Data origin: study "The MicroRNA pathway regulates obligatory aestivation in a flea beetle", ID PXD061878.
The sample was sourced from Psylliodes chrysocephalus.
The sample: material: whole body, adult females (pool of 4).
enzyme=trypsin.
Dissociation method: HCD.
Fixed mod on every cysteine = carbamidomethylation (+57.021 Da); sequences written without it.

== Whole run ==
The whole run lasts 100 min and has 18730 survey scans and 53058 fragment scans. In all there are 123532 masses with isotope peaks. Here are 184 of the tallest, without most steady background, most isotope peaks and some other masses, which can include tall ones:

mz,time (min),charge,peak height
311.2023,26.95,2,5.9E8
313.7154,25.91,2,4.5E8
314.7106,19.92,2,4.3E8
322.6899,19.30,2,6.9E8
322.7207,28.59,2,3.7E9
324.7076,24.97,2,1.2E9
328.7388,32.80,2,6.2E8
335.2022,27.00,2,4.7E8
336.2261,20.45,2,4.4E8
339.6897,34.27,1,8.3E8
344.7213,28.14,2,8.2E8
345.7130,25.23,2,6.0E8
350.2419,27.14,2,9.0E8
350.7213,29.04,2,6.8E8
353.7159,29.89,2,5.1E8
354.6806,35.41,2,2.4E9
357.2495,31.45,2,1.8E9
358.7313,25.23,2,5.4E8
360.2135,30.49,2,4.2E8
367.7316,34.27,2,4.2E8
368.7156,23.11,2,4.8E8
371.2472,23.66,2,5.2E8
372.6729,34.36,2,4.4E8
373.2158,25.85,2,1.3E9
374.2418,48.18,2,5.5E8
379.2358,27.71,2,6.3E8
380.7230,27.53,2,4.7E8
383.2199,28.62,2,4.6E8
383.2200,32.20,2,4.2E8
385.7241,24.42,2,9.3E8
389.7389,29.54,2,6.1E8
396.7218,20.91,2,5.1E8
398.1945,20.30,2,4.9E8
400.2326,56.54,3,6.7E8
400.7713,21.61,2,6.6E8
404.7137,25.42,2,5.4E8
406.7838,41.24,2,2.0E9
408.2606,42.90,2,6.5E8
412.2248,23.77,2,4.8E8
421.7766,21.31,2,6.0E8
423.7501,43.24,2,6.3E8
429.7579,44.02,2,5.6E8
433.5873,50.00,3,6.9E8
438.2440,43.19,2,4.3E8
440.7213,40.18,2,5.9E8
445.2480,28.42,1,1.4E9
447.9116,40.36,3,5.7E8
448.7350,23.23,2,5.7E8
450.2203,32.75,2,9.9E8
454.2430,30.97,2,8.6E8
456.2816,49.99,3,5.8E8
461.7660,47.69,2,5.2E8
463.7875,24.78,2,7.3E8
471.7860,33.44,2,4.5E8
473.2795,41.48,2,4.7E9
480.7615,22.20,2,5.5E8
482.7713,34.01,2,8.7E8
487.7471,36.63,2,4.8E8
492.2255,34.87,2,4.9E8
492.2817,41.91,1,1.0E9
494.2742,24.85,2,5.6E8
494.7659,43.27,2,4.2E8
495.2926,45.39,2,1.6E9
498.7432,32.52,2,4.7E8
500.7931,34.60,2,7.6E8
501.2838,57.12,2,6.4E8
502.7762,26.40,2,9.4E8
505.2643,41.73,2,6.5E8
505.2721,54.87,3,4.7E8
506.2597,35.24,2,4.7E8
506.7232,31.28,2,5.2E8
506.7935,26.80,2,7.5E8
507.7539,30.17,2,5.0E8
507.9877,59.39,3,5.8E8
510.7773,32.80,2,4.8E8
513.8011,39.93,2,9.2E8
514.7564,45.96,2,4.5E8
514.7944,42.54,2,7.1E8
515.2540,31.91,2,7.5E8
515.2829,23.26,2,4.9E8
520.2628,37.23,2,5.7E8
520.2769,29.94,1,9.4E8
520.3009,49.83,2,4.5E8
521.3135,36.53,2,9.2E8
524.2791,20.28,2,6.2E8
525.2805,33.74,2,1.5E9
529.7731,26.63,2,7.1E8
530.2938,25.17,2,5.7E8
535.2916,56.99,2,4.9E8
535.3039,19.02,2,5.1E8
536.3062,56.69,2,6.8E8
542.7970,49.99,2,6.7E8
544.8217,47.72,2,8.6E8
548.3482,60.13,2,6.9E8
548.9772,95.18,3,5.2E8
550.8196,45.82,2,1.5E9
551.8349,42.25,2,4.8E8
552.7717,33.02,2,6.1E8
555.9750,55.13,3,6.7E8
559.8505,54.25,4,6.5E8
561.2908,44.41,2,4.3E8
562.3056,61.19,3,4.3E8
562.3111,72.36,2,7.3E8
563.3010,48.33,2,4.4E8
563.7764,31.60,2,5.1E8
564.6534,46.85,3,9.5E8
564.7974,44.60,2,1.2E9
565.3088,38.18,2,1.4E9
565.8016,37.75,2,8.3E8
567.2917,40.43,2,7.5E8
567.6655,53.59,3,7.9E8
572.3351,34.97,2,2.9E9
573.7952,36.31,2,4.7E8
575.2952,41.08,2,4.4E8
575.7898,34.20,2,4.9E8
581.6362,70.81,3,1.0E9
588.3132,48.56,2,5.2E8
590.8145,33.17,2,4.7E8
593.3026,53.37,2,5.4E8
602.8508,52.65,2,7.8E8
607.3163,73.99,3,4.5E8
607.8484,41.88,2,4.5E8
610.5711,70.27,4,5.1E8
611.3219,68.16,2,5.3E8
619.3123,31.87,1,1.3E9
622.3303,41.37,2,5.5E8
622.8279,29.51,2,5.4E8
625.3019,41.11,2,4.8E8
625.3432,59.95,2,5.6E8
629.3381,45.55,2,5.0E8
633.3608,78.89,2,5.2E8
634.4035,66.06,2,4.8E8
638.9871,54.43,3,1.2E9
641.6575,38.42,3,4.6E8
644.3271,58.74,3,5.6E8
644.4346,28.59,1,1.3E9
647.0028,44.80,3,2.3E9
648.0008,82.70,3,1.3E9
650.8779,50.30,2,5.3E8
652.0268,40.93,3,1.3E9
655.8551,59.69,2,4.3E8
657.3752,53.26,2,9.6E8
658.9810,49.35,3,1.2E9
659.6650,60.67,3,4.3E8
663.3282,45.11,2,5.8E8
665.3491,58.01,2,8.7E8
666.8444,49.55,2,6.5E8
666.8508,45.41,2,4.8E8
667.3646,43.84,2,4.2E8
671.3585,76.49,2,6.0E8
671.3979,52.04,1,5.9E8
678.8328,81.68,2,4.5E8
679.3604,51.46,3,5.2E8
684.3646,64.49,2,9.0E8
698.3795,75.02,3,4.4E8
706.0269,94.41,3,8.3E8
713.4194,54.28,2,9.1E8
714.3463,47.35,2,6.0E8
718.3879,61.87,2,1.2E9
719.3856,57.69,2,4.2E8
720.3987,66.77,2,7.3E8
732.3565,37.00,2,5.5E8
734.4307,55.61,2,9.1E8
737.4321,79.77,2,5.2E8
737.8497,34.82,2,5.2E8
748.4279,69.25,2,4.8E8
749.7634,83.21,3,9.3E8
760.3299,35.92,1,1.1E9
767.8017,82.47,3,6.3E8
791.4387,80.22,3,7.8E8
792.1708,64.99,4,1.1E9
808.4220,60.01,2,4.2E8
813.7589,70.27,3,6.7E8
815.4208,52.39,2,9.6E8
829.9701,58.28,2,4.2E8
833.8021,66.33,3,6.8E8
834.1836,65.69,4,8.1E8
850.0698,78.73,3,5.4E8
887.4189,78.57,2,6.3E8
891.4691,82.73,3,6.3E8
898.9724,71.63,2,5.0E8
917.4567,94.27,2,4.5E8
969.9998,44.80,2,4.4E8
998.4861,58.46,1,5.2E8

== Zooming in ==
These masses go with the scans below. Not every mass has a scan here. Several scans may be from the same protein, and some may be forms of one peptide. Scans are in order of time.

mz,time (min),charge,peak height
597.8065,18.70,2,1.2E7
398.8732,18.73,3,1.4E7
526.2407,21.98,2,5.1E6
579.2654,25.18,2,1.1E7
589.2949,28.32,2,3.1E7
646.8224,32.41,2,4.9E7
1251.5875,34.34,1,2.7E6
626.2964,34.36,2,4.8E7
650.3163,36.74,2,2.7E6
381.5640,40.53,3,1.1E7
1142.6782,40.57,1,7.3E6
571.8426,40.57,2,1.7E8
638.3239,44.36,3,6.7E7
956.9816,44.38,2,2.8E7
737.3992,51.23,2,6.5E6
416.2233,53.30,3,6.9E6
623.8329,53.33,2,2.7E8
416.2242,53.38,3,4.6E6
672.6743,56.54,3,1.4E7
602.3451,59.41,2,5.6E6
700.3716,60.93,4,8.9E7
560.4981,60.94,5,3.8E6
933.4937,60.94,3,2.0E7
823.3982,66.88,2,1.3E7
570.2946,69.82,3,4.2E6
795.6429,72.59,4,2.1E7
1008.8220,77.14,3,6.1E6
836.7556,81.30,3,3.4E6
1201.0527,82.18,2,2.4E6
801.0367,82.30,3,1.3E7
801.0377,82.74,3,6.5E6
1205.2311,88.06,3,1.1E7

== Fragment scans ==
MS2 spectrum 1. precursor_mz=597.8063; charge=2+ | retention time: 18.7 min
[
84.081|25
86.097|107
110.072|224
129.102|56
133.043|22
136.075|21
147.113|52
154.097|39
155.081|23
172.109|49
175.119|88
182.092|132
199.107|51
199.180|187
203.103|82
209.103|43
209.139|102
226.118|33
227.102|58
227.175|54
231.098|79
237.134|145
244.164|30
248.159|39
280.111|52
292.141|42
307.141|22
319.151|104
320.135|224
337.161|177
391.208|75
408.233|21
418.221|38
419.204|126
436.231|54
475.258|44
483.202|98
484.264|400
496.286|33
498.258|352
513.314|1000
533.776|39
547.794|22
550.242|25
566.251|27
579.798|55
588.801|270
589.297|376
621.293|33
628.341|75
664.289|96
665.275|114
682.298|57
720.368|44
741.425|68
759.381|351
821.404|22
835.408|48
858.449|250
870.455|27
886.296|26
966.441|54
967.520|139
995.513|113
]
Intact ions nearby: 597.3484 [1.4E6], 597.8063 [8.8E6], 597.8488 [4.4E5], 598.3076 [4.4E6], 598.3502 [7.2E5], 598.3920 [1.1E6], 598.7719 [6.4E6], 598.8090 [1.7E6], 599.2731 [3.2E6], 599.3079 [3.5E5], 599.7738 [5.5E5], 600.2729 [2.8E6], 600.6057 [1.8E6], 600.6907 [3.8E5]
Best candidate: QAHVMDPQLR (prob. 99%)
Source protein: Fatty acid synthase (PSYICH_LOCUS15116, A0A9P0DBQ1)
Fragment annotation:
mz,ion
175.12,y1
513.31,y4
628.34,y5
759.38,y6
858.45,y7
995.51,y8
498.26,y8++
533.78,y9++
337.16,b3
436.23,b4
682.30,b6
496.29,y4-NH3
182.09,b2-H2O
319.15,b3-H2O
320.14,b3-NH3
418.22,b4-H2O
419.20,b4-NH3
550.24,b5-NH3
664.29,b6-H2O
665.28,b6-NH3
172.11,a2
408.23,a4
588.80,parent-H2O++
589.30,parent-NH3++
209.10,int AH
209.14,int HV-CO
226.12,int PQ
237.13,int HV
483.20,int HVMD
86.10,immonium L/I
110.07,immonium H

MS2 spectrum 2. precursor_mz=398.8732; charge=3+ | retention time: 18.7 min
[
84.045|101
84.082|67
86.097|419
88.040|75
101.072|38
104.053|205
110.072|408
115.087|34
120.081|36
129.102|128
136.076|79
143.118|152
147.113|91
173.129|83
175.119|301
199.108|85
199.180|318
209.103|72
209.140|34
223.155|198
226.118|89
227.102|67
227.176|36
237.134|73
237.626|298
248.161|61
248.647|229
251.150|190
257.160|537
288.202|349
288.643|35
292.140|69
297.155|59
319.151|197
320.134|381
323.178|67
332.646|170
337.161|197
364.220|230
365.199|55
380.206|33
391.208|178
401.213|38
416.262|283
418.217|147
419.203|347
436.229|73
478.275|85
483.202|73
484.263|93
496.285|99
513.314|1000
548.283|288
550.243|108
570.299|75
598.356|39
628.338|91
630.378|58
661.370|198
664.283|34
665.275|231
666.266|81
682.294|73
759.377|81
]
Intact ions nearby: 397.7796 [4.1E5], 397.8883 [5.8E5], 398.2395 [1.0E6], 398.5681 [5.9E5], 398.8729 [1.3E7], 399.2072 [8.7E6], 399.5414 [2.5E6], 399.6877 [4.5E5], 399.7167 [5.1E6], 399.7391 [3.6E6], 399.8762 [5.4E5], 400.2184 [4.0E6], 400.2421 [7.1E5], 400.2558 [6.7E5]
Same neutral mass as scan 1, in a different charge state and at about the same time. Shared peaks include scan 1's b3, b4, b6, y1, y4, y5 and y6.
Best candidate: QAHVMDPQLR (prob. 99%)
Source protein: Fatty acid synthase (PSYICH_LOCUS15116, A0A9P0DBQ1)
Fragment annotation:
mz,ion
175.12,y1
288.20,y2
416.26,y3
513.31,y4
257.16,y4++
628.34,y5
759.38,y6
337.16,b3
436.23,b4
682.29,b6
496.29,y4-NH3
248.65,y4-NH3++
319.15,b3-H2O
320.13,b3-NH3
418.22,b4-H2O
419.20,b4-NH3
550.24,b5-NH3
664.28,b6-H2O
665.28,b6-NH3
332.65,b6-H2O++
101.07,a1
209.10,int AH
209.14,int HV-CO
226.12,int PQ
237.13,int HV
483.20,int HVMD
84.05,immonium Q-NH3
86.10,immonium L/I
88.04,immonium D
104.05,immonium M
110.07,immonium H

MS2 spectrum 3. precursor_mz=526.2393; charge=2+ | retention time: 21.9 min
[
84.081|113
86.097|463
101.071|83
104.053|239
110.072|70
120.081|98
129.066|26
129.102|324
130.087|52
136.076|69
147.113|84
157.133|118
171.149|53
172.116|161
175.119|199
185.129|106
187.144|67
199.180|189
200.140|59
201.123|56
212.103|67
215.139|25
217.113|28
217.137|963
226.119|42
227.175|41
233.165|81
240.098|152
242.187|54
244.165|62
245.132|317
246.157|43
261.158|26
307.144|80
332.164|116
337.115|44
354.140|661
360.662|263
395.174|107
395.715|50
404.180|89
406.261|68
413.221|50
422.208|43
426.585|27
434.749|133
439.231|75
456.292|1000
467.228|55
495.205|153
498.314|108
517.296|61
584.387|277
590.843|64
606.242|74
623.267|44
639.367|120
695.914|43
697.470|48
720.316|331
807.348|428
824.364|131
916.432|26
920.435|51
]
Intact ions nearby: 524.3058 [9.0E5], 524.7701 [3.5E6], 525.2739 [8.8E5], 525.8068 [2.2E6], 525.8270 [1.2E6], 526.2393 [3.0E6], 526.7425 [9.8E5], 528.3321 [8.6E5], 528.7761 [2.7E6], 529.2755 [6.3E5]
Best candidate: MLSPQGMCK (prob. 99%)
Source protein: Fatty acid synthase (PSYICH_LOCUS15116, A0A9P0DBQ1)
Fragment annotation:
mz,ion
147.11,y1
307.14,y2
495.21,y4
623.27,y5
720.32,y6
360.66,y6++
807.35,y7
404.18,y7++
920.44,y8
245.13,b2
332.16,b3
129.10,y1-H2O
130.09,y1-NH3
606.24,y5-NH3
395.17,y7-H2O++
217.14,a2
201.12,int LS
226.12,int PQ
84.08,immonium K-NH3
86.10,immonium L/I
101.07,immonium Q
104.05,immonium M

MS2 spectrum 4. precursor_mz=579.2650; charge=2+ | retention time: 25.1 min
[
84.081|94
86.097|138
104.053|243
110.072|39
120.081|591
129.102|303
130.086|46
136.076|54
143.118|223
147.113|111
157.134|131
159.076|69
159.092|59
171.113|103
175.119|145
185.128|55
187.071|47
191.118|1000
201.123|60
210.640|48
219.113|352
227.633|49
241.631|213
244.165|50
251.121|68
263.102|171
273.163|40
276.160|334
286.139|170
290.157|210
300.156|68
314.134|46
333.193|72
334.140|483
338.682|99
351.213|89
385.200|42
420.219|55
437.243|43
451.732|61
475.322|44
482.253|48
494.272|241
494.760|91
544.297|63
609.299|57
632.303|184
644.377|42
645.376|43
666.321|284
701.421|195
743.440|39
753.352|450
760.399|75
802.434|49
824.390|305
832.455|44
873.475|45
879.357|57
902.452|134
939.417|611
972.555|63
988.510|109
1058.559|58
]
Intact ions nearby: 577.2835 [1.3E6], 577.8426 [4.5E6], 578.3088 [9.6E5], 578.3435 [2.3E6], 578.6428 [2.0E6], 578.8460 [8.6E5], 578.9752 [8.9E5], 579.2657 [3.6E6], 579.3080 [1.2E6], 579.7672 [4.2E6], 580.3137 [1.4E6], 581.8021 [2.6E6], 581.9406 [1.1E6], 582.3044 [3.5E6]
Best candidate: AFDASGN[+0.9840]GYVR (prob. 99%)
Source protein: Fatty acid synthase (PSYICH_LOCUS15116, A0A9P0DBQ1)
Fragment annotation:
mz,ion
175.12,y1
494.27,y4
609.30,y5
666.32,y6
753.35,y7
824.39,y8
939.42,y9
219.11,b2
334.14,b3
191.12,a2
159.08,int AS
187.07,int DA
263.10,int FD
120.08,immonium F
136.08,immonium Y

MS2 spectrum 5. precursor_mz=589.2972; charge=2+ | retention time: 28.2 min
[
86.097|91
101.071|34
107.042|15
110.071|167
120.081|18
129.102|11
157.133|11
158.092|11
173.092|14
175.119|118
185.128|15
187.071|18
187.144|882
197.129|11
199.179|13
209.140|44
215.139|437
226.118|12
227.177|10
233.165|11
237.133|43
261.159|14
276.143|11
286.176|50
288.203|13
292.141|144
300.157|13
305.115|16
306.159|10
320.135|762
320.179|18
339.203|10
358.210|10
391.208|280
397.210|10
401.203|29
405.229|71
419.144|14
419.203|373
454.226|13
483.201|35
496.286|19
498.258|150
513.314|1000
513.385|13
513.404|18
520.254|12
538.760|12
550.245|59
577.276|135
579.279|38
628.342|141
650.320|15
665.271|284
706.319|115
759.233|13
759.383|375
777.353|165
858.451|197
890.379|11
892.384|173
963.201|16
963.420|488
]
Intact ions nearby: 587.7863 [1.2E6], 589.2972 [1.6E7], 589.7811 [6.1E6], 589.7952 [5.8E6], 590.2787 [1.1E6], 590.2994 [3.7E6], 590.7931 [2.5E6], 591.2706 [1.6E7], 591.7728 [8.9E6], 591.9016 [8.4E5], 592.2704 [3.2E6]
Against scan 2, the neutral mass is about 17.02 Da lighter. Shared peaks include scan 2's y1, y2, y4, y5 and y6. Shifted by that mass: scan 2's b3 to 320.14, b4 to 419.20, b6 to 665.27.
Best candidate: [-17.0265]-QAHVMDPQLR (prob. 90%)
Source protein: Fatty acid synthase (PSYICH_LOCUS15116, A0A9P0DBQ1)
Fragment annotation:
mz,ion
175.12,y1
288.20,y2
513.31,y4
628.34,y5
759.38,y6
858.45,y7
498.26,y8++
320.14,b3
419.20,b4
550.25,b5
665.27,b6
890.38,b8
158.09,y1-NH3
496.29,y4-NH3
306.16,y5-NH3++
292.14,a3
391.21,a4
209.14,int HV-CO
226.12,int PQ
237.13,int HV
339.20,int PQL
483.20,int HVMD
86.10,immonium L/I
101.07,immonium Q
110.07,immonium H

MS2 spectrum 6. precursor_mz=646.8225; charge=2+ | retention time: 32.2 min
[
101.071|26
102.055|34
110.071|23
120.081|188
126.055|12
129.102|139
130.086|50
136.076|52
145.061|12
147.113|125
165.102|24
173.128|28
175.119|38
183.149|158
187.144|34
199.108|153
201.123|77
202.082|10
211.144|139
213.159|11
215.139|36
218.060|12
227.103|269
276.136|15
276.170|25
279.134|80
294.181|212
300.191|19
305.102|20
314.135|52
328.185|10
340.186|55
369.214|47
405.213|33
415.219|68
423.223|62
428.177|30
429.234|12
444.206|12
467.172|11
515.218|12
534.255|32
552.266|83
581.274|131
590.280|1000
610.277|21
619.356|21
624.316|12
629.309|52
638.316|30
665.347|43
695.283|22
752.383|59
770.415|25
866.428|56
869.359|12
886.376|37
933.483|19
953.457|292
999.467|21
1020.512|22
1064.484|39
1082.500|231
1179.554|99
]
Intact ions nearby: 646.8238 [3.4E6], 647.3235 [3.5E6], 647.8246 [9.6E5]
Best candidate: LPESNSIEEFK (prob. 99%)
Source protein: Fatty acid synthase (PSYICH_LOCUS15116, A0A9P0DBQ1)
Fragment annotation:
mz,ion
147.11,y1
294.18,y2
423.22,y3
552.27,y4
665.35,y5
752.38,y6
866.43,y7
953.46,y8
1082.50,y9
1179.55,y10
590.28,y10++
211.14,b2
340.19,b3
999.47,b9
129.10,y1-H2O
130.09,y1-NH3
276.17,y2-H2O
405.21,y3-H2O
534.26,y4-H2O
1064.48,y9-H2O
581.27,y10-H2O++
610.28,b6-H2O
183.15,a2
173.13,int SI-CO
199.11,int PE-CO
201.12,int SI
202.08,int SN
227.10,int PE
314.14,int PES
428.18,int PESN
444.21,int NSIE
102.06,immonium E
120.08,immonium F

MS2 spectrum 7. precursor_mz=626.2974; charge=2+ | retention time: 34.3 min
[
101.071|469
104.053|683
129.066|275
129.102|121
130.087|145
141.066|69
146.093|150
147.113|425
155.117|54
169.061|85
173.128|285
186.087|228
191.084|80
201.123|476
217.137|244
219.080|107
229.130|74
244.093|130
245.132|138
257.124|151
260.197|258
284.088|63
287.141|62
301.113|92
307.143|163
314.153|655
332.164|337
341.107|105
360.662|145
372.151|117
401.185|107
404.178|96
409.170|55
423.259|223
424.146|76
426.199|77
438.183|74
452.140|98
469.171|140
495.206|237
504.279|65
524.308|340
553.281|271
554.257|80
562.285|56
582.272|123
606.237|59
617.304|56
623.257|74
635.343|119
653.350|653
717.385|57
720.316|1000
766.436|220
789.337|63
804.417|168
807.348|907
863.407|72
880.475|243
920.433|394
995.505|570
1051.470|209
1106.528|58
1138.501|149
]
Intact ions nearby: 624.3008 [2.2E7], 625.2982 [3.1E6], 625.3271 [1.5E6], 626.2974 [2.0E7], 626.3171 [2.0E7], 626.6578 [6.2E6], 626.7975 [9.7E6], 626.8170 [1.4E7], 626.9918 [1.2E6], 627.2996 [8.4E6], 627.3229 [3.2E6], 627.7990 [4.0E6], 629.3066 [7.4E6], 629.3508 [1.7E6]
Relative to scan 3, this peptide measures about 200.12 Da heavier. The peaks in common include scan 3's y1, y2, y4, y6, y6++, y7, y7++ and y8.
Best candidate: LSMLSPQGMCK (prob. 99%)
Source protein: Fatty acid synthase (PSYICH_LOCUS15116, A0A9P0DBQ1)
Fragment annotation:
mz,ion
147.11,y1
307.14,y2
438.18,y3
495.21,y4
720.32,y6
360.66,y6++
807.35,y7
404.18,y7++
920.43,y8
1051.47,y9
1138.50,y10
201.12,b2
332.16,b3
129.10,y1-H2O
130.09,y1-NH3
606.24,y5-NH3
789.34,y7-H2O
314.15,b3-H2O
173.13,a2
186.09,int QG
191.08,int SM-CO
217.14,int ML-CO
219.08,int SM
245.13,int ML
101.07,immonium Q
104.05,immonium M
Likely also present: AGQDNIETYLK/2 at m/z 626.32, with b2 129.07, b3 257.12, y2 260.20, b4 372.15, y3 423.26, y4 524.31, y5 653.35, y6 766.44, y7 880.48, y8 995.51

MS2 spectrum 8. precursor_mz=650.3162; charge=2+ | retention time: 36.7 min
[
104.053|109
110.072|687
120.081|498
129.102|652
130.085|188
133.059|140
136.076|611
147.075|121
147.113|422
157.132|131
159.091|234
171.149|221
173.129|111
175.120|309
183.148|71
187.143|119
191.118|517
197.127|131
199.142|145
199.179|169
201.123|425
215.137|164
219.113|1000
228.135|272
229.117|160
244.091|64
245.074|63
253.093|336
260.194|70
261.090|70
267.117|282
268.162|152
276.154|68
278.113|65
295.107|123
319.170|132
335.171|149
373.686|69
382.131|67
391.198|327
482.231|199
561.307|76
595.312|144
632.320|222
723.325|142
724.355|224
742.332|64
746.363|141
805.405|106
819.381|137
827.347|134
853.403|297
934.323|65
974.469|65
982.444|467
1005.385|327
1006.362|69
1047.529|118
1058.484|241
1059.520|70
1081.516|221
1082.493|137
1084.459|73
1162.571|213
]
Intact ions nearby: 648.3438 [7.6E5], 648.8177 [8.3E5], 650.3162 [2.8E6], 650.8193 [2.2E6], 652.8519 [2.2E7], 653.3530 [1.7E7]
Best candidate: AFVEEEIYGSR (prob. 99%)
Source protein: chitin synthase (PSYICH_LOCUS15686, A0A9P0GLL1)
Fragment annotation:
mz,ion
175.12,y1
319.17,y3
482.23,y4
595.31,y5
724.36,y6
853.40,y7
982.44,y8
1081.52,y9
219.11,b2
191.12,a2
120.08,immonium F
136.08,immonium Y

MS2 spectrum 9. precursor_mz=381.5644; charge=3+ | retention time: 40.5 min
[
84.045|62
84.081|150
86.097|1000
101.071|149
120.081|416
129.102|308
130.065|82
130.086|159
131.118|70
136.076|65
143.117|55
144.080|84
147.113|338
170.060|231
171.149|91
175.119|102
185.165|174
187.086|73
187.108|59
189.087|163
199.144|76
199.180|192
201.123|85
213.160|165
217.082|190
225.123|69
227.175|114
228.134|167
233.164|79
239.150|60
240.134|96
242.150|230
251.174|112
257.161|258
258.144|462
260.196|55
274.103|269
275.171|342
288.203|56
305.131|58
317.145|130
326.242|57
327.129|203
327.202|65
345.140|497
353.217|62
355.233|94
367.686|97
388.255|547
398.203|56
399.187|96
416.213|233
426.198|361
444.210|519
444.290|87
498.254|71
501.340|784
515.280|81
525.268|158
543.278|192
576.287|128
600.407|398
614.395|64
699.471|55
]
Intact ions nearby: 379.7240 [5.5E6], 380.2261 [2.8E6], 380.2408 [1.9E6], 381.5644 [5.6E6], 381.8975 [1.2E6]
Best candidate: SEGAVVVLLQK (prob. 99%)
Source protein: Fatty acid synthase (PSYICH_LOCUS15116, A0A9P0DBQ1)
Fragment annotation:
mz,ion
147.11,y1
275.17,y2
388.26,y3
501.34,y4
251.17,y4++
600.41,y5
699.47,y6
217.08,b2
274.10,b3
345.14,b4
444.21,b5
543.28,b6
129.10,y1-H2O
130.09,y1-NH3
257.16,y2-H2O
258.14,y2-NH3
327.13,b4-H2O
426.20,b5-H2O
525.27,b6-H2O
189.09,a2
317.15,a4
416.21,a5
515.28,a6
171.15,int VV-CO
185.17,int VL-CO
199.14,int VV
199.18,int LL-CO
213.16,int VL
227.18,int LL
228.13,int GAV
242.15,int LQ
326.24,int VLL
327.20,int GAVV
355.23,int LLQ
84.05,immonium E-H2O
84.08,immonium K-NH3
86.10,immonium L/I
101.07,immonium Q

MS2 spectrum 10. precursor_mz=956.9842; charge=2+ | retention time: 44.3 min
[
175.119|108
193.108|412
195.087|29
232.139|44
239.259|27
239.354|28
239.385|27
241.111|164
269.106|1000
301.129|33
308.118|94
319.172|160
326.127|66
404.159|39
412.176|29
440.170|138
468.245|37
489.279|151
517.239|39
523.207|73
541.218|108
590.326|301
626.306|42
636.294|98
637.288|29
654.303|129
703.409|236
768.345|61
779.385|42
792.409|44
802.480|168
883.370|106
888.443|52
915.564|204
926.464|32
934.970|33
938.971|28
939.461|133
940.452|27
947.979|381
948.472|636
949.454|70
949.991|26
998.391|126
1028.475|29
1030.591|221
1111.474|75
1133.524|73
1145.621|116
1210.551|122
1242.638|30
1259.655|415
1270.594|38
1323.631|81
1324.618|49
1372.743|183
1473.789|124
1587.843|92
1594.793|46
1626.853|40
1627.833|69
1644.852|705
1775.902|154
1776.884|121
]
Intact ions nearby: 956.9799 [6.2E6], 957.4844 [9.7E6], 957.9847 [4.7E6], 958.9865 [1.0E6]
Best candidate: HMGNTINDDIVITGISGR (prob. 99%)
Source protein: Fatty acid synthase (PSYICH_LOCUS15116, A0A9P0DBQ1)
Fragment annotation:
mz,ion
175.12,y1
232.14,y2
319.17,y3
489.28,y5
590.33,y6
703.41,y7
802.48,y8
915.56,y9
1030.59,y10
1145.62,y11
1259.66,y12
1372.74,y13
1473.79,y14
1587.84,y15
1644.85,y16
1775.90,y17
888.44,y17++
269.11,b2
326.13,b3
440.17,b4
541.22,b5
654.30,b6
768.35,b7
883.37,b8
998.39,b9
1111.47,b10
1210.55,b11
1323.63,b12
1594.79,b15
1242.64,y12-NH3
1626.85,y16-H2O
1627.83,y16-NH3
308.12,b3-H2O
523.21,b5-H2O
636.29,b6-H2O
241.11,a2
412.18,a4
626.31,a6
947.98,parent-H2O++
948.47,parent-NH3++
404.16,int MGNT

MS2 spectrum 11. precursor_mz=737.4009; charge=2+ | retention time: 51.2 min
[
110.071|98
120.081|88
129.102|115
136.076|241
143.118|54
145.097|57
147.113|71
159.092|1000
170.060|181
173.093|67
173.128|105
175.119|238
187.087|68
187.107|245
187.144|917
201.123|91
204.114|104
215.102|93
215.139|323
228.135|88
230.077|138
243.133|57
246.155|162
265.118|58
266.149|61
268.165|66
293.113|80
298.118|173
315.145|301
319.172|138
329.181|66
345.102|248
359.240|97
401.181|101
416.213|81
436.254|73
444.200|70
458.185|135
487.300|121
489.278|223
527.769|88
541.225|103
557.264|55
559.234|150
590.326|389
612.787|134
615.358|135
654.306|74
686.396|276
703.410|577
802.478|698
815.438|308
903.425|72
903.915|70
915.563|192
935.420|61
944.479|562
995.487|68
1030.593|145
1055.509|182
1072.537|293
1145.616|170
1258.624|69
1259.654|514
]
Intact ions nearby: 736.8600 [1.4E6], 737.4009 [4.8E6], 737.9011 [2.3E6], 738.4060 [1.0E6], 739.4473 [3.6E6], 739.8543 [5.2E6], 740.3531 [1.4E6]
Compared with scan 10, this peptide measures about 439.17 Da lighter. Recurring here: that scan's y5, y6, y7, y8, y9, y10, y11 and y12. Moved by the same mass: scan 10's b6 to 215.14 (b2 here), b7 to 329.18 (b3 here), b9 to 559.23 (b5 here).
Best candidate: TINDDIVITGISGR (prob. 99%)
Source protein: Fatty acid synthase (PSYICH_LOCUS15116, A0A9P0DBQ1)
Fragment annotation:
mz,ion
175.12,y1
319.17,y3
489.28,y5
590.33,y6
703.41,y7
802.48,y8
915.56,y9
1030.59,y10
1145.62,y11
1259.65,y12
215.14,b2
329.18,b3
559.23,b5
541.23,b5-H2O
654.31,b6-H2O
187.14,a2
173.13,int IS-CO
201.12,int IS
228.14,int IN
230.08,int ND
345.10,int NDD
458.19,int INDD

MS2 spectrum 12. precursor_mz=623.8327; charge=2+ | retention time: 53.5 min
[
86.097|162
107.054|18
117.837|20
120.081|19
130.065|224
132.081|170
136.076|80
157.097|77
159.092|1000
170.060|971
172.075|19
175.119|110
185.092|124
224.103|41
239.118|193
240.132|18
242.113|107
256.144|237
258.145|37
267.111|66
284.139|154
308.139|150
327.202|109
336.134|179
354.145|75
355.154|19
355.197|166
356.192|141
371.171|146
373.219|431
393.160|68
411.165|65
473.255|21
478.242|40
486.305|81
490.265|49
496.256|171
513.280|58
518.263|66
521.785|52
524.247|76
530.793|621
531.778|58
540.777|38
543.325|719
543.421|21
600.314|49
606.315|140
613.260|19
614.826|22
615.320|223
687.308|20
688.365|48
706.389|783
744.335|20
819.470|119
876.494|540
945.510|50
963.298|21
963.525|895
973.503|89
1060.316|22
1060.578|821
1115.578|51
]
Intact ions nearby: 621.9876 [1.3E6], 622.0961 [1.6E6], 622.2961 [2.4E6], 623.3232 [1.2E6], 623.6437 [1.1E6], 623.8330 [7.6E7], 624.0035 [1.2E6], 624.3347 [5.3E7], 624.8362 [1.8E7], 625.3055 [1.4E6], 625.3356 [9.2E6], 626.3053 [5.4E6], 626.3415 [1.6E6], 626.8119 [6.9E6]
Best candidate: WPSGLYGLPTR (prob. 99%)
Source protein: Fatty acid synthase (PSYICH_LOCUS15116, A0A9P0DBQ1)
Fragment annotation:
mz,ion
175.12,y1
373.22,y3
486.31,y4
543.33,y5
706.39,y6
819.47,y7
876.49,y8
963.53,y9
1060.58,y10
530.79,y10++
284.14,b2
371.17,b3
356.19,y3-NH3
945.51,y9-H2O
521.79,y10-H2O++
256.14,a2
614.83,parent-H2O++
615.32,parent-NH3++
157.10,int PS-CO
185.09,int PS
224.10,int PSG-H2O
240.13,int SGL-H2O
242.11,int PSG
258.15,int SGL
355.20,int PSGL
518.26,int PSGLY
86.10,immonium L/I
136.08,immonium Y
159.09,immonium W

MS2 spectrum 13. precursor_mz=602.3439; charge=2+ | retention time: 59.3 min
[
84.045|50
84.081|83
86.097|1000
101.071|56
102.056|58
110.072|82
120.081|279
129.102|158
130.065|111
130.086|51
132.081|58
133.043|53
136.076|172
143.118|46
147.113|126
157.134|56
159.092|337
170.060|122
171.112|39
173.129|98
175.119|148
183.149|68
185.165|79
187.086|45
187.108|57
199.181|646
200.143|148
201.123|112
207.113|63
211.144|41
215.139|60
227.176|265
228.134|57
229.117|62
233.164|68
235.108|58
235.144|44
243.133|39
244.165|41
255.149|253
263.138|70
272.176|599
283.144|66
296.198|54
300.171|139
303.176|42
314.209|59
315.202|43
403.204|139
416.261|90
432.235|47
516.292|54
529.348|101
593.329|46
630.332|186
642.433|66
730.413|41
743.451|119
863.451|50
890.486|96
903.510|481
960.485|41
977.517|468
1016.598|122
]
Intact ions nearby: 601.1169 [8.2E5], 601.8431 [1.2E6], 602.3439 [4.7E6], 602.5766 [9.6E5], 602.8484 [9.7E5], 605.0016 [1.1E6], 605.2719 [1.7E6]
Best candidate: WLCTLLLQR as its M+1 isotope (prob. 99%)
Source protein: chitin synthase (PSYICH_LOCUS15686, A0A9P0GLL1)
Fragment annotation:
mz,ion
175.12,y1
303.18,y2
416.26,y3
529.35,y4
642.43,y5
903.51,y7
1016.60,y8
300.17,b2
272.18,a2
593.33,parent-NH3++
84.05,immonium Q-NH3
86.10,immonium L/I
101.07,immonium Q
133.04,immonium C(cam)
159.09,immonium W

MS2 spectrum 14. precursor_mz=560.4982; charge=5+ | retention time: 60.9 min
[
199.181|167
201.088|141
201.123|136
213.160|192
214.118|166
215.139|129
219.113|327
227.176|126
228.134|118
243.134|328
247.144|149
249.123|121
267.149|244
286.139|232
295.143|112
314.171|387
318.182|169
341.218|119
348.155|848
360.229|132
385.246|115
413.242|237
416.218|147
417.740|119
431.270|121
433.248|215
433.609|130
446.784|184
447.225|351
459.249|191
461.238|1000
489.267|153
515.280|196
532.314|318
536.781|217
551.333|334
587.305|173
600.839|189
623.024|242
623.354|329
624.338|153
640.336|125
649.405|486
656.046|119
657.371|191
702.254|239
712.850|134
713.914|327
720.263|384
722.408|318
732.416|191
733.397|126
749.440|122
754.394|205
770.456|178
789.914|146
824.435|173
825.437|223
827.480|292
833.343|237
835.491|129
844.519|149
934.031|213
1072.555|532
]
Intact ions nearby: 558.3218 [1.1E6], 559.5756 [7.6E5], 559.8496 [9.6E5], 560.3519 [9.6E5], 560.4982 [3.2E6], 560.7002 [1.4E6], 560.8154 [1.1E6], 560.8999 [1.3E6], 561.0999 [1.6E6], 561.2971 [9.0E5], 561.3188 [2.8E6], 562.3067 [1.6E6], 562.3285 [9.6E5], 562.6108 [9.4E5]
Best candidate: TGQCDSAIVGGVNLLLKPTSSLQFHR (prob. 90%)
Source protein: Fatty acid synthase (PSYICH_LOCUS15116, A0A9P0DBQ1)
Fragment annotation:
mz,ion
459.25,y3
587.31,y4
1072.56,y9
536.78,y9++
657.37,y11++
713.91,y12++
770.46,y13++
827.48,y14++
934.03,y17++
623.02,y17+++
656.05,y18+++
720.26,b7
833.34,b8
702.25,b7-H2O
214.12,int VGG
286.14,int PTS
341.22,int NLL
416.22,int SSLQ
623.35,y17+++ M+1

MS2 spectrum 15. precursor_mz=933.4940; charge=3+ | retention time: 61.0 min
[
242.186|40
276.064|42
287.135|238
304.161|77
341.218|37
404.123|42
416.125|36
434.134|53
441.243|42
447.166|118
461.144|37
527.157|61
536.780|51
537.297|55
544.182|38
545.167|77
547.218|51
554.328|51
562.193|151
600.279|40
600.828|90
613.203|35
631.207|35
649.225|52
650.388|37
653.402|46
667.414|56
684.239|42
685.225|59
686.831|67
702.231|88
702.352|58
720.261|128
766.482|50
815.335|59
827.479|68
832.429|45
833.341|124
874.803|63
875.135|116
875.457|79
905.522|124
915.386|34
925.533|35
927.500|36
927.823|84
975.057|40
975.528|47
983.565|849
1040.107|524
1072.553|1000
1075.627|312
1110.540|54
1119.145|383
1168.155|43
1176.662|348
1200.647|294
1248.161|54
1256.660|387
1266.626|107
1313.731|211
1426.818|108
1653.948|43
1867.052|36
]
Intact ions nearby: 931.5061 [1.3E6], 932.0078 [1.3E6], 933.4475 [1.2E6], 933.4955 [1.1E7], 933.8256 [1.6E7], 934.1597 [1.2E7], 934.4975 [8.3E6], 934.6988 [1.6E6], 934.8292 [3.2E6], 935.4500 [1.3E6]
The same neutral mass as scan 14, in a different charge state and at about the same time. Recurring here: that scan's b7, b8, y9, y9++ and y14++.
Best candidate: TGQCDSAIVGGVNLLLKPTSSLQFHR (prob. 99%)
Source protein: Fatty acid synthase (PSYICH_LOCUS15116, A0A9P0DBQ1)
Fragment annotation:
mz,ion
1072.55,y9
536.78,y9++
1200.65,y10
600.83,y10++
1313.73,y11
1426.82,y12
1653.95,y14
827.48,y14++
905.52,y16++
1867.05,y17
983.57,y18++
1040.11,y19++
1075.63,y20++
1119.15,y21++
1176.66,y22++
1256.66,y23++
287.14,b3
447.17,b4
562.19,b5
649.23,b6
720.26,b7
833.34,b8
975.06,y18-NH3++
1248.16,y23-NH3++
544.18,b5-H2O
545.17,b5-NH3
815.34,b8-H2O
915.39,b9-NH3
927.82,parent-NH3+++
242.19,int LK
276.06,int CD
341.22,int NLL
404.12,int QCD
434.13,int CDSA
461.14,int GQCD

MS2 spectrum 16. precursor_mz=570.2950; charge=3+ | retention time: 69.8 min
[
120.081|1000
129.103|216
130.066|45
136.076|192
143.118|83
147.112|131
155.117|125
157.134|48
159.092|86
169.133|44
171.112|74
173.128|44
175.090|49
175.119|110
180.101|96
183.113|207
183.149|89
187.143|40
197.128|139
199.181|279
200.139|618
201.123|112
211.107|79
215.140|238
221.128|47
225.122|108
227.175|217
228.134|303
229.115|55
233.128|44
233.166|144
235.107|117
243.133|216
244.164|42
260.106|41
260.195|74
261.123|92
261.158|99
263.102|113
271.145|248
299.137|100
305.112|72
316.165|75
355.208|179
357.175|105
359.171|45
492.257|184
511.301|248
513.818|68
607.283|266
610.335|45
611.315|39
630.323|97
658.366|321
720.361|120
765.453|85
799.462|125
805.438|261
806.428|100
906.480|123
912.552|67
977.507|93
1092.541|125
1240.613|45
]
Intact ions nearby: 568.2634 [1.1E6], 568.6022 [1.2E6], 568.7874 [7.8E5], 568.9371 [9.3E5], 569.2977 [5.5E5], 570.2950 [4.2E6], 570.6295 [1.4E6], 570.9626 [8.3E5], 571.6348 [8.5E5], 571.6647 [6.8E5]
Best candidate: NLELFDATFFGVHAK (prob. 99%)
Source protein: Fatty acid synthase (PSYICH_LOCUS15116, A0A9P0DBQ1)
Fragment annotation:
mz,ion
147.11,y1
355.21,y3
511.30,y5
658.37,y6
805.44,y7
906.48,y8
977.51,y9
1092.54,y10
228.13,b2
357.18,b3
129.10,y1-H2O
201.12,y2-NH3
211.11,b2-NH3
200.14,a2
215.14,int LE-CO
225.12,int LE-H2O
233.17,int LF-CO
235.11,int FD-CO
243.13,int LE
261.16,int LF
263.10,int FD
120.08,immonium F

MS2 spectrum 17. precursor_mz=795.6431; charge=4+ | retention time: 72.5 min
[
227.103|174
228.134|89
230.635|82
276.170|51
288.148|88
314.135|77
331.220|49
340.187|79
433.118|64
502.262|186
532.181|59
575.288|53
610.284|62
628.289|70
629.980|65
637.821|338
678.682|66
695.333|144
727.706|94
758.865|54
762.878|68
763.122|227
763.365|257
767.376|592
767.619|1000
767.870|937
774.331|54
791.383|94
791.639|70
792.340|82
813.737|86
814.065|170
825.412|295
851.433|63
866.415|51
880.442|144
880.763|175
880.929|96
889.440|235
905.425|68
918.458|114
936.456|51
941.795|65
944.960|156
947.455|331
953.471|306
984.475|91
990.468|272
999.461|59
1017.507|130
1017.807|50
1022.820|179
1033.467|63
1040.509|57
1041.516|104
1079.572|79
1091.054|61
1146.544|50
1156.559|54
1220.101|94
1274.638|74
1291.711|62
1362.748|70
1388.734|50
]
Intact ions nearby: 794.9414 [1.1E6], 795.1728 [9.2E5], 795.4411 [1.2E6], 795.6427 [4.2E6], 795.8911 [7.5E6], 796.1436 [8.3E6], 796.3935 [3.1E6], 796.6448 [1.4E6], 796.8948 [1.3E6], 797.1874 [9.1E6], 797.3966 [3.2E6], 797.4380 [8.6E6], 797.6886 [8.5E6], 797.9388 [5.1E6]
Best candidate: LPESNSIEEFKQQLFDGVDLVTDDERR (prob. 99%)
Source protein: Fatty acid synthase (PSYICH_LOCUS15116, A0A9P0DBQ1)
Fragment annotation:
mz,ion
331.22,y2
230.64,y3++
575.29,y4
288.15,y4++
502.26,y8++
695.33,y12++
825.41,y14++
889.44,y15++
1017.51,y17++
678.68,y17+++
1091.05,y18++
727.71,y18+++
1220.10,y20++
813.74,y20+++
851.43,y21+++
880.44,y22+++
918.46,y23+++
947.46,y24+++
990.47,y25+++
1022.82,y26+++
767.38,y26++++
340.19,b3
628.29,b6
999.46,b9
1146.54,b10
1274.64,b11
637.82,b11++
953.47,b16++
774.33,y6-NH3
880.93,y15-NH3++
610.28,b6-H2O
944.96,b16-NH3++
791.38,parent-NH3++++
227.10,int PE
276.17,int FK
314.14,int PES
791.64,parent-NH3++++ M+1
814.07,y20+++ M+1

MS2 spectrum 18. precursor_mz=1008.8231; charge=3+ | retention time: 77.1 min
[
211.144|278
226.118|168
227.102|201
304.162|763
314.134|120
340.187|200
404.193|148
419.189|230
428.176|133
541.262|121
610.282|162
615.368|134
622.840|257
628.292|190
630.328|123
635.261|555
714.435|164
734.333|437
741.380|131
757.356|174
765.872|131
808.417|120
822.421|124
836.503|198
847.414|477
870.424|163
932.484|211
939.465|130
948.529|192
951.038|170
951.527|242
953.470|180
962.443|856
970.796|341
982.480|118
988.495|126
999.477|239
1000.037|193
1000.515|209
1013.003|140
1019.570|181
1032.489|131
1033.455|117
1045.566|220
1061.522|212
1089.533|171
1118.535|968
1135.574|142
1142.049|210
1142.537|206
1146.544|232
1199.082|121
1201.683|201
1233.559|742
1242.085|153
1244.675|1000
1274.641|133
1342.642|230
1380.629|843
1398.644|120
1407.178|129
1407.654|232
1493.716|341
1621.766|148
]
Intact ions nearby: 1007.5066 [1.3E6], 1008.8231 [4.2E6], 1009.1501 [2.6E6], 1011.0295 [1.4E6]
Best candidate: LPESNSIEEFKQQLFDGVDLVTDDER as its M+1 isotope (prob. 95%)
Source protein: Fatty acid synthase (PSYICH_LOCUS15116, A0A9P0DBQ1)
Fragment annotation:
mz,ion
304.16,y2
419.19,y3
635.26,y5
734.33,y6
847.41,y7
962.44,y8
1061.52,y9
1118.54,y10
1233.56,y11
1380.63,y12
1493.72,y13
1621.77,y14
939.47,y16++
1013.00,y17++
1142.05,y19++
1242.09,y21++
1342.64,y23++
1407.18,y24++
970.80,y25+++
211.14,b2
340.19,b3
541.26,b5
628.29,b6
741.38,b7
870.42,b8
999.48,b9
1146.54,b10
1274.64,b11
765.87,b13++
822.42,b14++
953.47,b16++
1398.64,y24-NH3++
610.28,b6-H2O
757.36,b13-NH3++
227.10,int PE
314.13,int PES
428.18,int PESN

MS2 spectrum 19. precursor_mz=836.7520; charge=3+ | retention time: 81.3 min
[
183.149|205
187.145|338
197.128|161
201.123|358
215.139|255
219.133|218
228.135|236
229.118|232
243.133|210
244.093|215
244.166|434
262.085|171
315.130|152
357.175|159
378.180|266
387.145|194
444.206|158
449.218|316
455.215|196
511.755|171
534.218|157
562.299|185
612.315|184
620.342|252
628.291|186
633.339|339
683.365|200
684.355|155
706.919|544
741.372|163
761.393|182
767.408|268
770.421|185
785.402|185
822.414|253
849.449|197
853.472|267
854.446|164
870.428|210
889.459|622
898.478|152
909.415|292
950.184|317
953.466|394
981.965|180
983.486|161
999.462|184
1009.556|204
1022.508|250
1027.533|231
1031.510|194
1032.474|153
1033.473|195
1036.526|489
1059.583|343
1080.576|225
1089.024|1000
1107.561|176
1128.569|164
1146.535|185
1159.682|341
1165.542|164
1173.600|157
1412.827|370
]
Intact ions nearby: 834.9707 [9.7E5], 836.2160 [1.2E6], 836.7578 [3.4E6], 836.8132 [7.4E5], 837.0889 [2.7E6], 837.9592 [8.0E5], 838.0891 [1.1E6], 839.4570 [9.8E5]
Relative to scan 17, this peptide measures about 671.31 Da lighter. Recurring here: scan 17's b6, b9, b10 and b16++.
Best candidate: LPESNSIEEFKQQLFDGVDLVT (prob. 98%)
Source protein: Fatty acid synthase (PSYICH_LOCUS15116, A0A9P0DBQ1)
Fragment annotation:
mz,ion
219.13,y2
628.29,b6
741.37,b7
870.43,b8
999.46,b9
1146.54,b10
822.41,b14++
953.47,b16++
981.97,b17++
1031.51,b18++
1089.02,b19++
201.12,y2-H2O
1022.51,b18-H2O++
183.15,a2
444.21,int NSIE

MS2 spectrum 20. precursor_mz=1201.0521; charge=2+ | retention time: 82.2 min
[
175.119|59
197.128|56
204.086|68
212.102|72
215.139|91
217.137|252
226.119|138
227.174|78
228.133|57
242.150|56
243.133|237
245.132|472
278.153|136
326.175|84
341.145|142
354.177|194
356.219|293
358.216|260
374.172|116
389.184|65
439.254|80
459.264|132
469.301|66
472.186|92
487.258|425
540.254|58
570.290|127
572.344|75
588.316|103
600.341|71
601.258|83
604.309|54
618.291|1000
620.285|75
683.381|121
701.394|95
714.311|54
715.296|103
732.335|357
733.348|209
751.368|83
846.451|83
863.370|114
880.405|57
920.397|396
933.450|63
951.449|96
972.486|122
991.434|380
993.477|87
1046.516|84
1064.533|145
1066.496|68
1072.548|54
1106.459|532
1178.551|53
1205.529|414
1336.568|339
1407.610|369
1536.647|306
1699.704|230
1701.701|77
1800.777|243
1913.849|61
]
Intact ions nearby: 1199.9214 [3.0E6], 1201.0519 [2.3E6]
Best candidate: MLLELTYEAMVDAGMNPNEMK as its M+1 isotope (prob. 99%)
Source protein: Fatty acid synthase (PSYICH_LOCUS15116, A0A9P0DBQ1)
Fragment annotation:
mz,ion
278.15,y2
618.29,y5
732.34,y6
863.37,y7
920.40,y8
991.43,y9
1106.46,y10
1205.53,y11
1336.57,y12
1407.61,y13
1536.65,y14
1699.70,y15
1913.85,y17
245.13,b2
358.22,b3
487.26,b4
600.34,b5
701.39,b6
1064.53,b9
389.18,y3-H2O
683.38,b6-H2O
1046.52,b9-H2O
217.14,a2
459.26,a4
572.34,a5
197.13,int LT-H2O
212.10,int NP
215.14,int LT
227.17,int LL
243.13,int LE
341.15,int PNE
356.22,int LLE
469.30,int LLEL
472.19,int PNEM

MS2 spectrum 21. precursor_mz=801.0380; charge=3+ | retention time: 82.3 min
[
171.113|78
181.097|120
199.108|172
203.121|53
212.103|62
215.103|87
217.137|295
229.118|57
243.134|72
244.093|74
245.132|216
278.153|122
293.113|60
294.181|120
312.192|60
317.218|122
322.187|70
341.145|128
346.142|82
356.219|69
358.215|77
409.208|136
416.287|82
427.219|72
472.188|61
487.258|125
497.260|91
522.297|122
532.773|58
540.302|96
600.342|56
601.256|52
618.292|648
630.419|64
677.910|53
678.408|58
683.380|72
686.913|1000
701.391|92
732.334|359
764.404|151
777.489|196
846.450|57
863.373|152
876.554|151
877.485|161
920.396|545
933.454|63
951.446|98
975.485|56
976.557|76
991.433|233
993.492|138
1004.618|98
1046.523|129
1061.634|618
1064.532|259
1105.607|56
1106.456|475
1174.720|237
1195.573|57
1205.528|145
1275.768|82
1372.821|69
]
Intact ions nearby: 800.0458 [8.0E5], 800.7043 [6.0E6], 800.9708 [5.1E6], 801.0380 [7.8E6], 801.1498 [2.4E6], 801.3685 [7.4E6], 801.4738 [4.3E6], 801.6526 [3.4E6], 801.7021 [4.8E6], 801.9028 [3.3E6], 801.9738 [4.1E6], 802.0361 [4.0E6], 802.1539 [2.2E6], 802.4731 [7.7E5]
Best candidate: MLLELTYEAMVDAGMNPNEMK as its M+1 isotope (prob. 99%)
Source protein: Fatty acid synthase (PSYICH_LOCUS15116, A0A9P0DBQ1)
Fragment annotation:
mz,ion
278.15,y2
618.29,y5
732.33,y6
863.37,y7
920.40,y8
991.43,y9
1106.46,y10
1205.53,y11
245.13,b2
358.22,b3
487.26,b4
600.34,b5
701.39,b6
993.49,b8
1064.53,b9
1195.57,b10
683.38,b6-H2O
846.45,b7-H2O
975.49,b8-H2O
1046.52,b9-H2O
217.14,a2
212.10,int NP
215.10,int VD
243.13,int LE
244.09,int NE
293.11,int YE
341.15,int PNE
346.14,int MVD
356.22,int LLE
472.19,int PNEM

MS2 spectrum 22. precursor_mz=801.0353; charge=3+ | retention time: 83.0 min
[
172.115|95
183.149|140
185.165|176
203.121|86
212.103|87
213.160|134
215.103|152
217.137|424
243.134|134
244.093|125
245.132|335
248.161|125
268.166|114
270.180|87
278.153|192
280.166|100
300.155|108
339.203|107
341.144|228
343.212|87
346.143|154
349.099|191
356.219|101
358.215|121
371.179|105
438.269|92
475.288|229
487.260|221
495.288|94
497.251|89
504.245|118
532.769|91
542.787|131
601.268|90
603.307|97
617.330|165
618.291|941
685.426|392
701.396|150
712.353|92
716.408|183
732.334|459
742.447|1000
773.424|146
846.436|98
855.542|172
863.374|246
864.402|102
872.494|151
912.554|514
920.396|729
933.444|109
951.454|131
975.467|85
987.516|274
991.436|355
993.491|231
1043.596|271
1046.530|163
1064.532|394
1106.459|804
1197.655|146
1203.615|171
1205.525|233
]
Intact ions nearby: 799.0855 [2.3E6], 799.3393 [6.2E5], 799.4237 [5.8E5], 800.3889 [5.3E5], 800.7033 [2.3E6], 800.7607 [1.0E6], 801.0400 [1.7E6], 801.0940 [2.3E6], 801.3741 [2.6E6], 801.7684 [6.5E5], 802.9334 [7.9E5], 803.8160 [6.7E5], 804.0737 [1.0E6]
Best candidate: MLLELTYEAMVDAGMNPNEMK as its M+1 isotope (prob. 99%)
Source protein: Fatty acid synthase (PSYICH_LOCUS15116, A0A9P0DBQ1)
Fragment annotation:
mz,ion
278.15,y2
618.29,y5
732.33,y6
863.37,y7
920.40,y8
991.44,y9
1106.46,y10
1205.53,y11
245.13,b2
358.22,b3
487.26,b4
701.40,b6
993.49,b8
1064.53,b9
601.27,y5-NH3
846.44,b7-H2O
1046.53,b9-H2O
217.14,a2
212.10,int NP
215.10,int VD
243.13,int LE
244.09,int NE
341.14,int PNE
346.14,int MVD
356.22,int LLE

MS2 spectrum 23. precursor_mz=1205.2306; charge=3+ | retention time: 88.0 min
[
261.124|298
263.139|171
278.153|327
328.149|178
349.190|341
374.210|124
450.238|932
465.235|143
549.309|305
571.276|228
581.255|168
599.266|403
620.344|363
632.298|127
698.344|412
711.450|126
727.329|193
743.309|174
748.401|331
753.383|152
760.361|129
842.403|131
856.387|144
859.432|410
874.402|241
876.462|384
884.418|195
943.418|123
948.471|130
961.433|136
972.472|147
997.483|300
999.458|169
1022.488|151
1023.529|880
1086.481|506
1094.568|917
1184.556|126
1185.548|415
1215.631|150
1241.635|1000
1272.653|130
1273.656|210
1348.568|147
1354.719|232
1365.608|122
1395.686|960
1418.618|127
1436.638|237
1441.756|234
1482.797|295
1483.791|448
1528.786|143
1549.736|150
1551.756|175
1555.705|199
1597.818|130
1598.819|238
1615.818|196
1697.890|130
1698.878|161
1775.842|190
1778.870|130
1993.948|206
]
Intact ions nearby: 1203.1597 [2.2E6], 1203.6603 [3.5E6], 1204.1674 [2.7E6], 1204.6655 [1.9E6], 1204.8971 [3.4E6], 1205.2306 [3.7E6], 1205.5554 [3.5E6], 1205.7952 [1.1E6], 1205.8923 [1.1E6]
Best candidate: ISYTFDFSGPSYAIDTACSSSLFAFQQAVTAMK as its M+2 isotope (prob. 99%)
Source protein: Fatty acid synthase (PSYICH_LOCUS15116, A0A9P0DBQ1)
Fragment annotation:
mz,ion
278.15,y2
349.19,y3
450.24,y4
549.31,y5
620.34,y6
748.40,y7
876.46,y8
1023.53,y9
1094.57,y10
1241.64,y11
1354.72,y12
1441.76,y13
1528.79,y14
1615.82,y15
1775.84,y16
465.24,b4
727.33,b6
874.40,b7
961.43,b8
1365.61,b12
1436.64,b13
1549.74,b14
261.12,y2-NH3
859.43,y8-NH3
1597.82,y15-H2O
856.39,b7-H2O
943.42,b8-H2O
1418.62,b13-H2O
1598.82,y15-H2O M+1

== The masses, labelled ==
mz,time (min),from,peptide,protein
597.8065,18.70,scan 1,QAHVMDPQLR,Fatty acid synthase (A0A9P0DBQ1)
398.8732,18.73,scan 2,QAHVMDPQLR,Fatty acid synthase (A0A9P0DBQ1)
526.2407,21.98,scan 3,MLSPQGMCK,Fatty acid synthase (A0A9P0DBQ1)
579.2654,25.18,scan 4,AFDASGN[+0.9840]GYVR,Fatty acid synthase (A0A9P0DBQ1)
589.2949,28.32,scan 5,[-17.0265]-QAHVMDPQLR,Fatty acid synthase (A0A9P0DBQ1)
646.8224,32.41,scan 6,LPESNSIEEFK,Fatty acid synthase (A0A9P0DBQ1)
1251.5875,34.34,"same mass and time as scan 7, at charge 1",LSMLSPQGMCK,Fatty acid synthase (A0A9P0DBQ1)
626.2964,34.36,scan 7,LSMLSPQGMCK,Fatty acid synthase (A0A9P0DBQ1)
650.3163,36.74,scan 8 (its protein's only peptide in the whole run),AFVEEEIYGSR,chitin synthase (A0A9P0GLL1) (rests on one peptide)
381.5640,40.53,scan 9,SEGAVVVLLQK,Fatty acid synthase (A0A9P0DBQ1)
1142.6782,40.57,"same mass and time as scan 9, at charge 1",SEGAVVVLLQK,Fatty acid synthase (A0A9P0DBQ1)
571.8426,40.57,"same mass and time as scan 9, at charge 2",SEGAVVVLLQK,Fatty acid synthase (A0A9P0DBQ1)
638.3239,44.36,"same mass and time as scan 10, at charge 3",HMGNTINDDIVITGISGR,Fatty acid synthase (A0A9P0DBQ1)
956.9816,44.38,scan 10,HMGNTINDDIVITGISGR,Fatty acid synthase (A0A9P0DBQ1)
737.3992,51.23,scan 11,TINDDIVITGISGR,Fatty acid synthase (A0A9P0DBQ1)
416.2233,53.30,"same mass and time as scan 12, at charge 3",WPSGLYGLPTR,Fatty acid synthase (A0A9P0DBQ1)
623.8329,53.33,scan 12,WPSGLYGLPTR,Fatty acid synthase (A0A9P0DBQ1)
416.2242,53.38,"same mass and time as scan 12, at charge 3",WPSGLYGLPTR,Fatty acid synthase (A0A9P0DBQ1)
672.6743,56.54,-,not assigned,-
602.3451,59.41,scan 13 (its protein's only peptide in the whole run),WLCTLLLQR as its M+1 isotope,chitin synthase (A0A9P0GLL1) (rests on one peptide)
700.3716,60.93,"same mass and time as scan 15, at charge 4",TGQCDSAIVGGVNLLLKPTSSLQFHR,Fatty acid synthase (A0A9P0DBQ1)
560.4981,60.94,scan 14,TGQCDSAIVGGVNLLLKPTSSLQFHR,Fatty acid synthase (A0A9P0DBQ1)
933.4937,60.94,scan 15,TGQCDSAIVGGVNLLLKPTSSLQFHR,Fatty acid synthase (A0A9P0DBQ1)
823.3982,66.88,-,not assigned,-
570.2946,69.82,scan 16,NLELFDATFFGVHAK,Fatty acid synthase (A0A9P0DBQ1)
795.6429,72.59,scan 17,LPESNSIEEFKQQLFDGVDLVTDDERR,Fatty acid synthase (A0A9P0DBQ1)
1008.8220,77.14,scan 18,LPESNSIEEFKQQLFDGVDLVTDDER as its M+1 isotope,Fatty acid synthase (A0A9P0DBQ1)
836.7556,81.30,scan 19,LPESNSIEEFKQQLFDGVDLVT,Fatty acid synthase (A0A9P0DBQ1)
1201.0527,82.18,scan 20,MLLELTYEAMVDAGMNPNEMK as its M+1 isotope,Fatty acid synthase (A0A9P0DBQ1)
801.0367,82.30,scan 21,MLLELTYEAMVDAGMNPNEMK as its M+1 isotope,Fatty acid synthase (A0A9P0DBQ1)
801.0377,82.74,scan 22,MLLELTYEAMVDAGMNPNEMK as its M+1 isotope,Fatty acid synthase (A0A9P0DBQ1)
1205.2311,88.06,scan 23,ISYTFDFSGPSYAIDTACSSSLFAFQQAVTAMK as its M+2 isotope,Fatty acid synthase (A0A9P0DBQ1)

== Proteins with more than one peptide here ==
- Scans 1, 2, 3, 4, 5, 6, 7, 9, 10, 11, 12, 14, 15, 16, 17, 18, 19, 20, 21, 22 and 23: 16 peptides of Fatty acid synthase (PSYICH_LOCUS15116, A0A9P0DBQ1). These scans cover residues 11-66, 72-117 and 160-251 of its 2380 residues.
- Scans 8 and 13: 2 peptides of chitin synthase (PSYICH_LOCUS15686, A0A9P0GLL1). These scans cover residues 842-850 and 1526-1536 of its 1557 residues.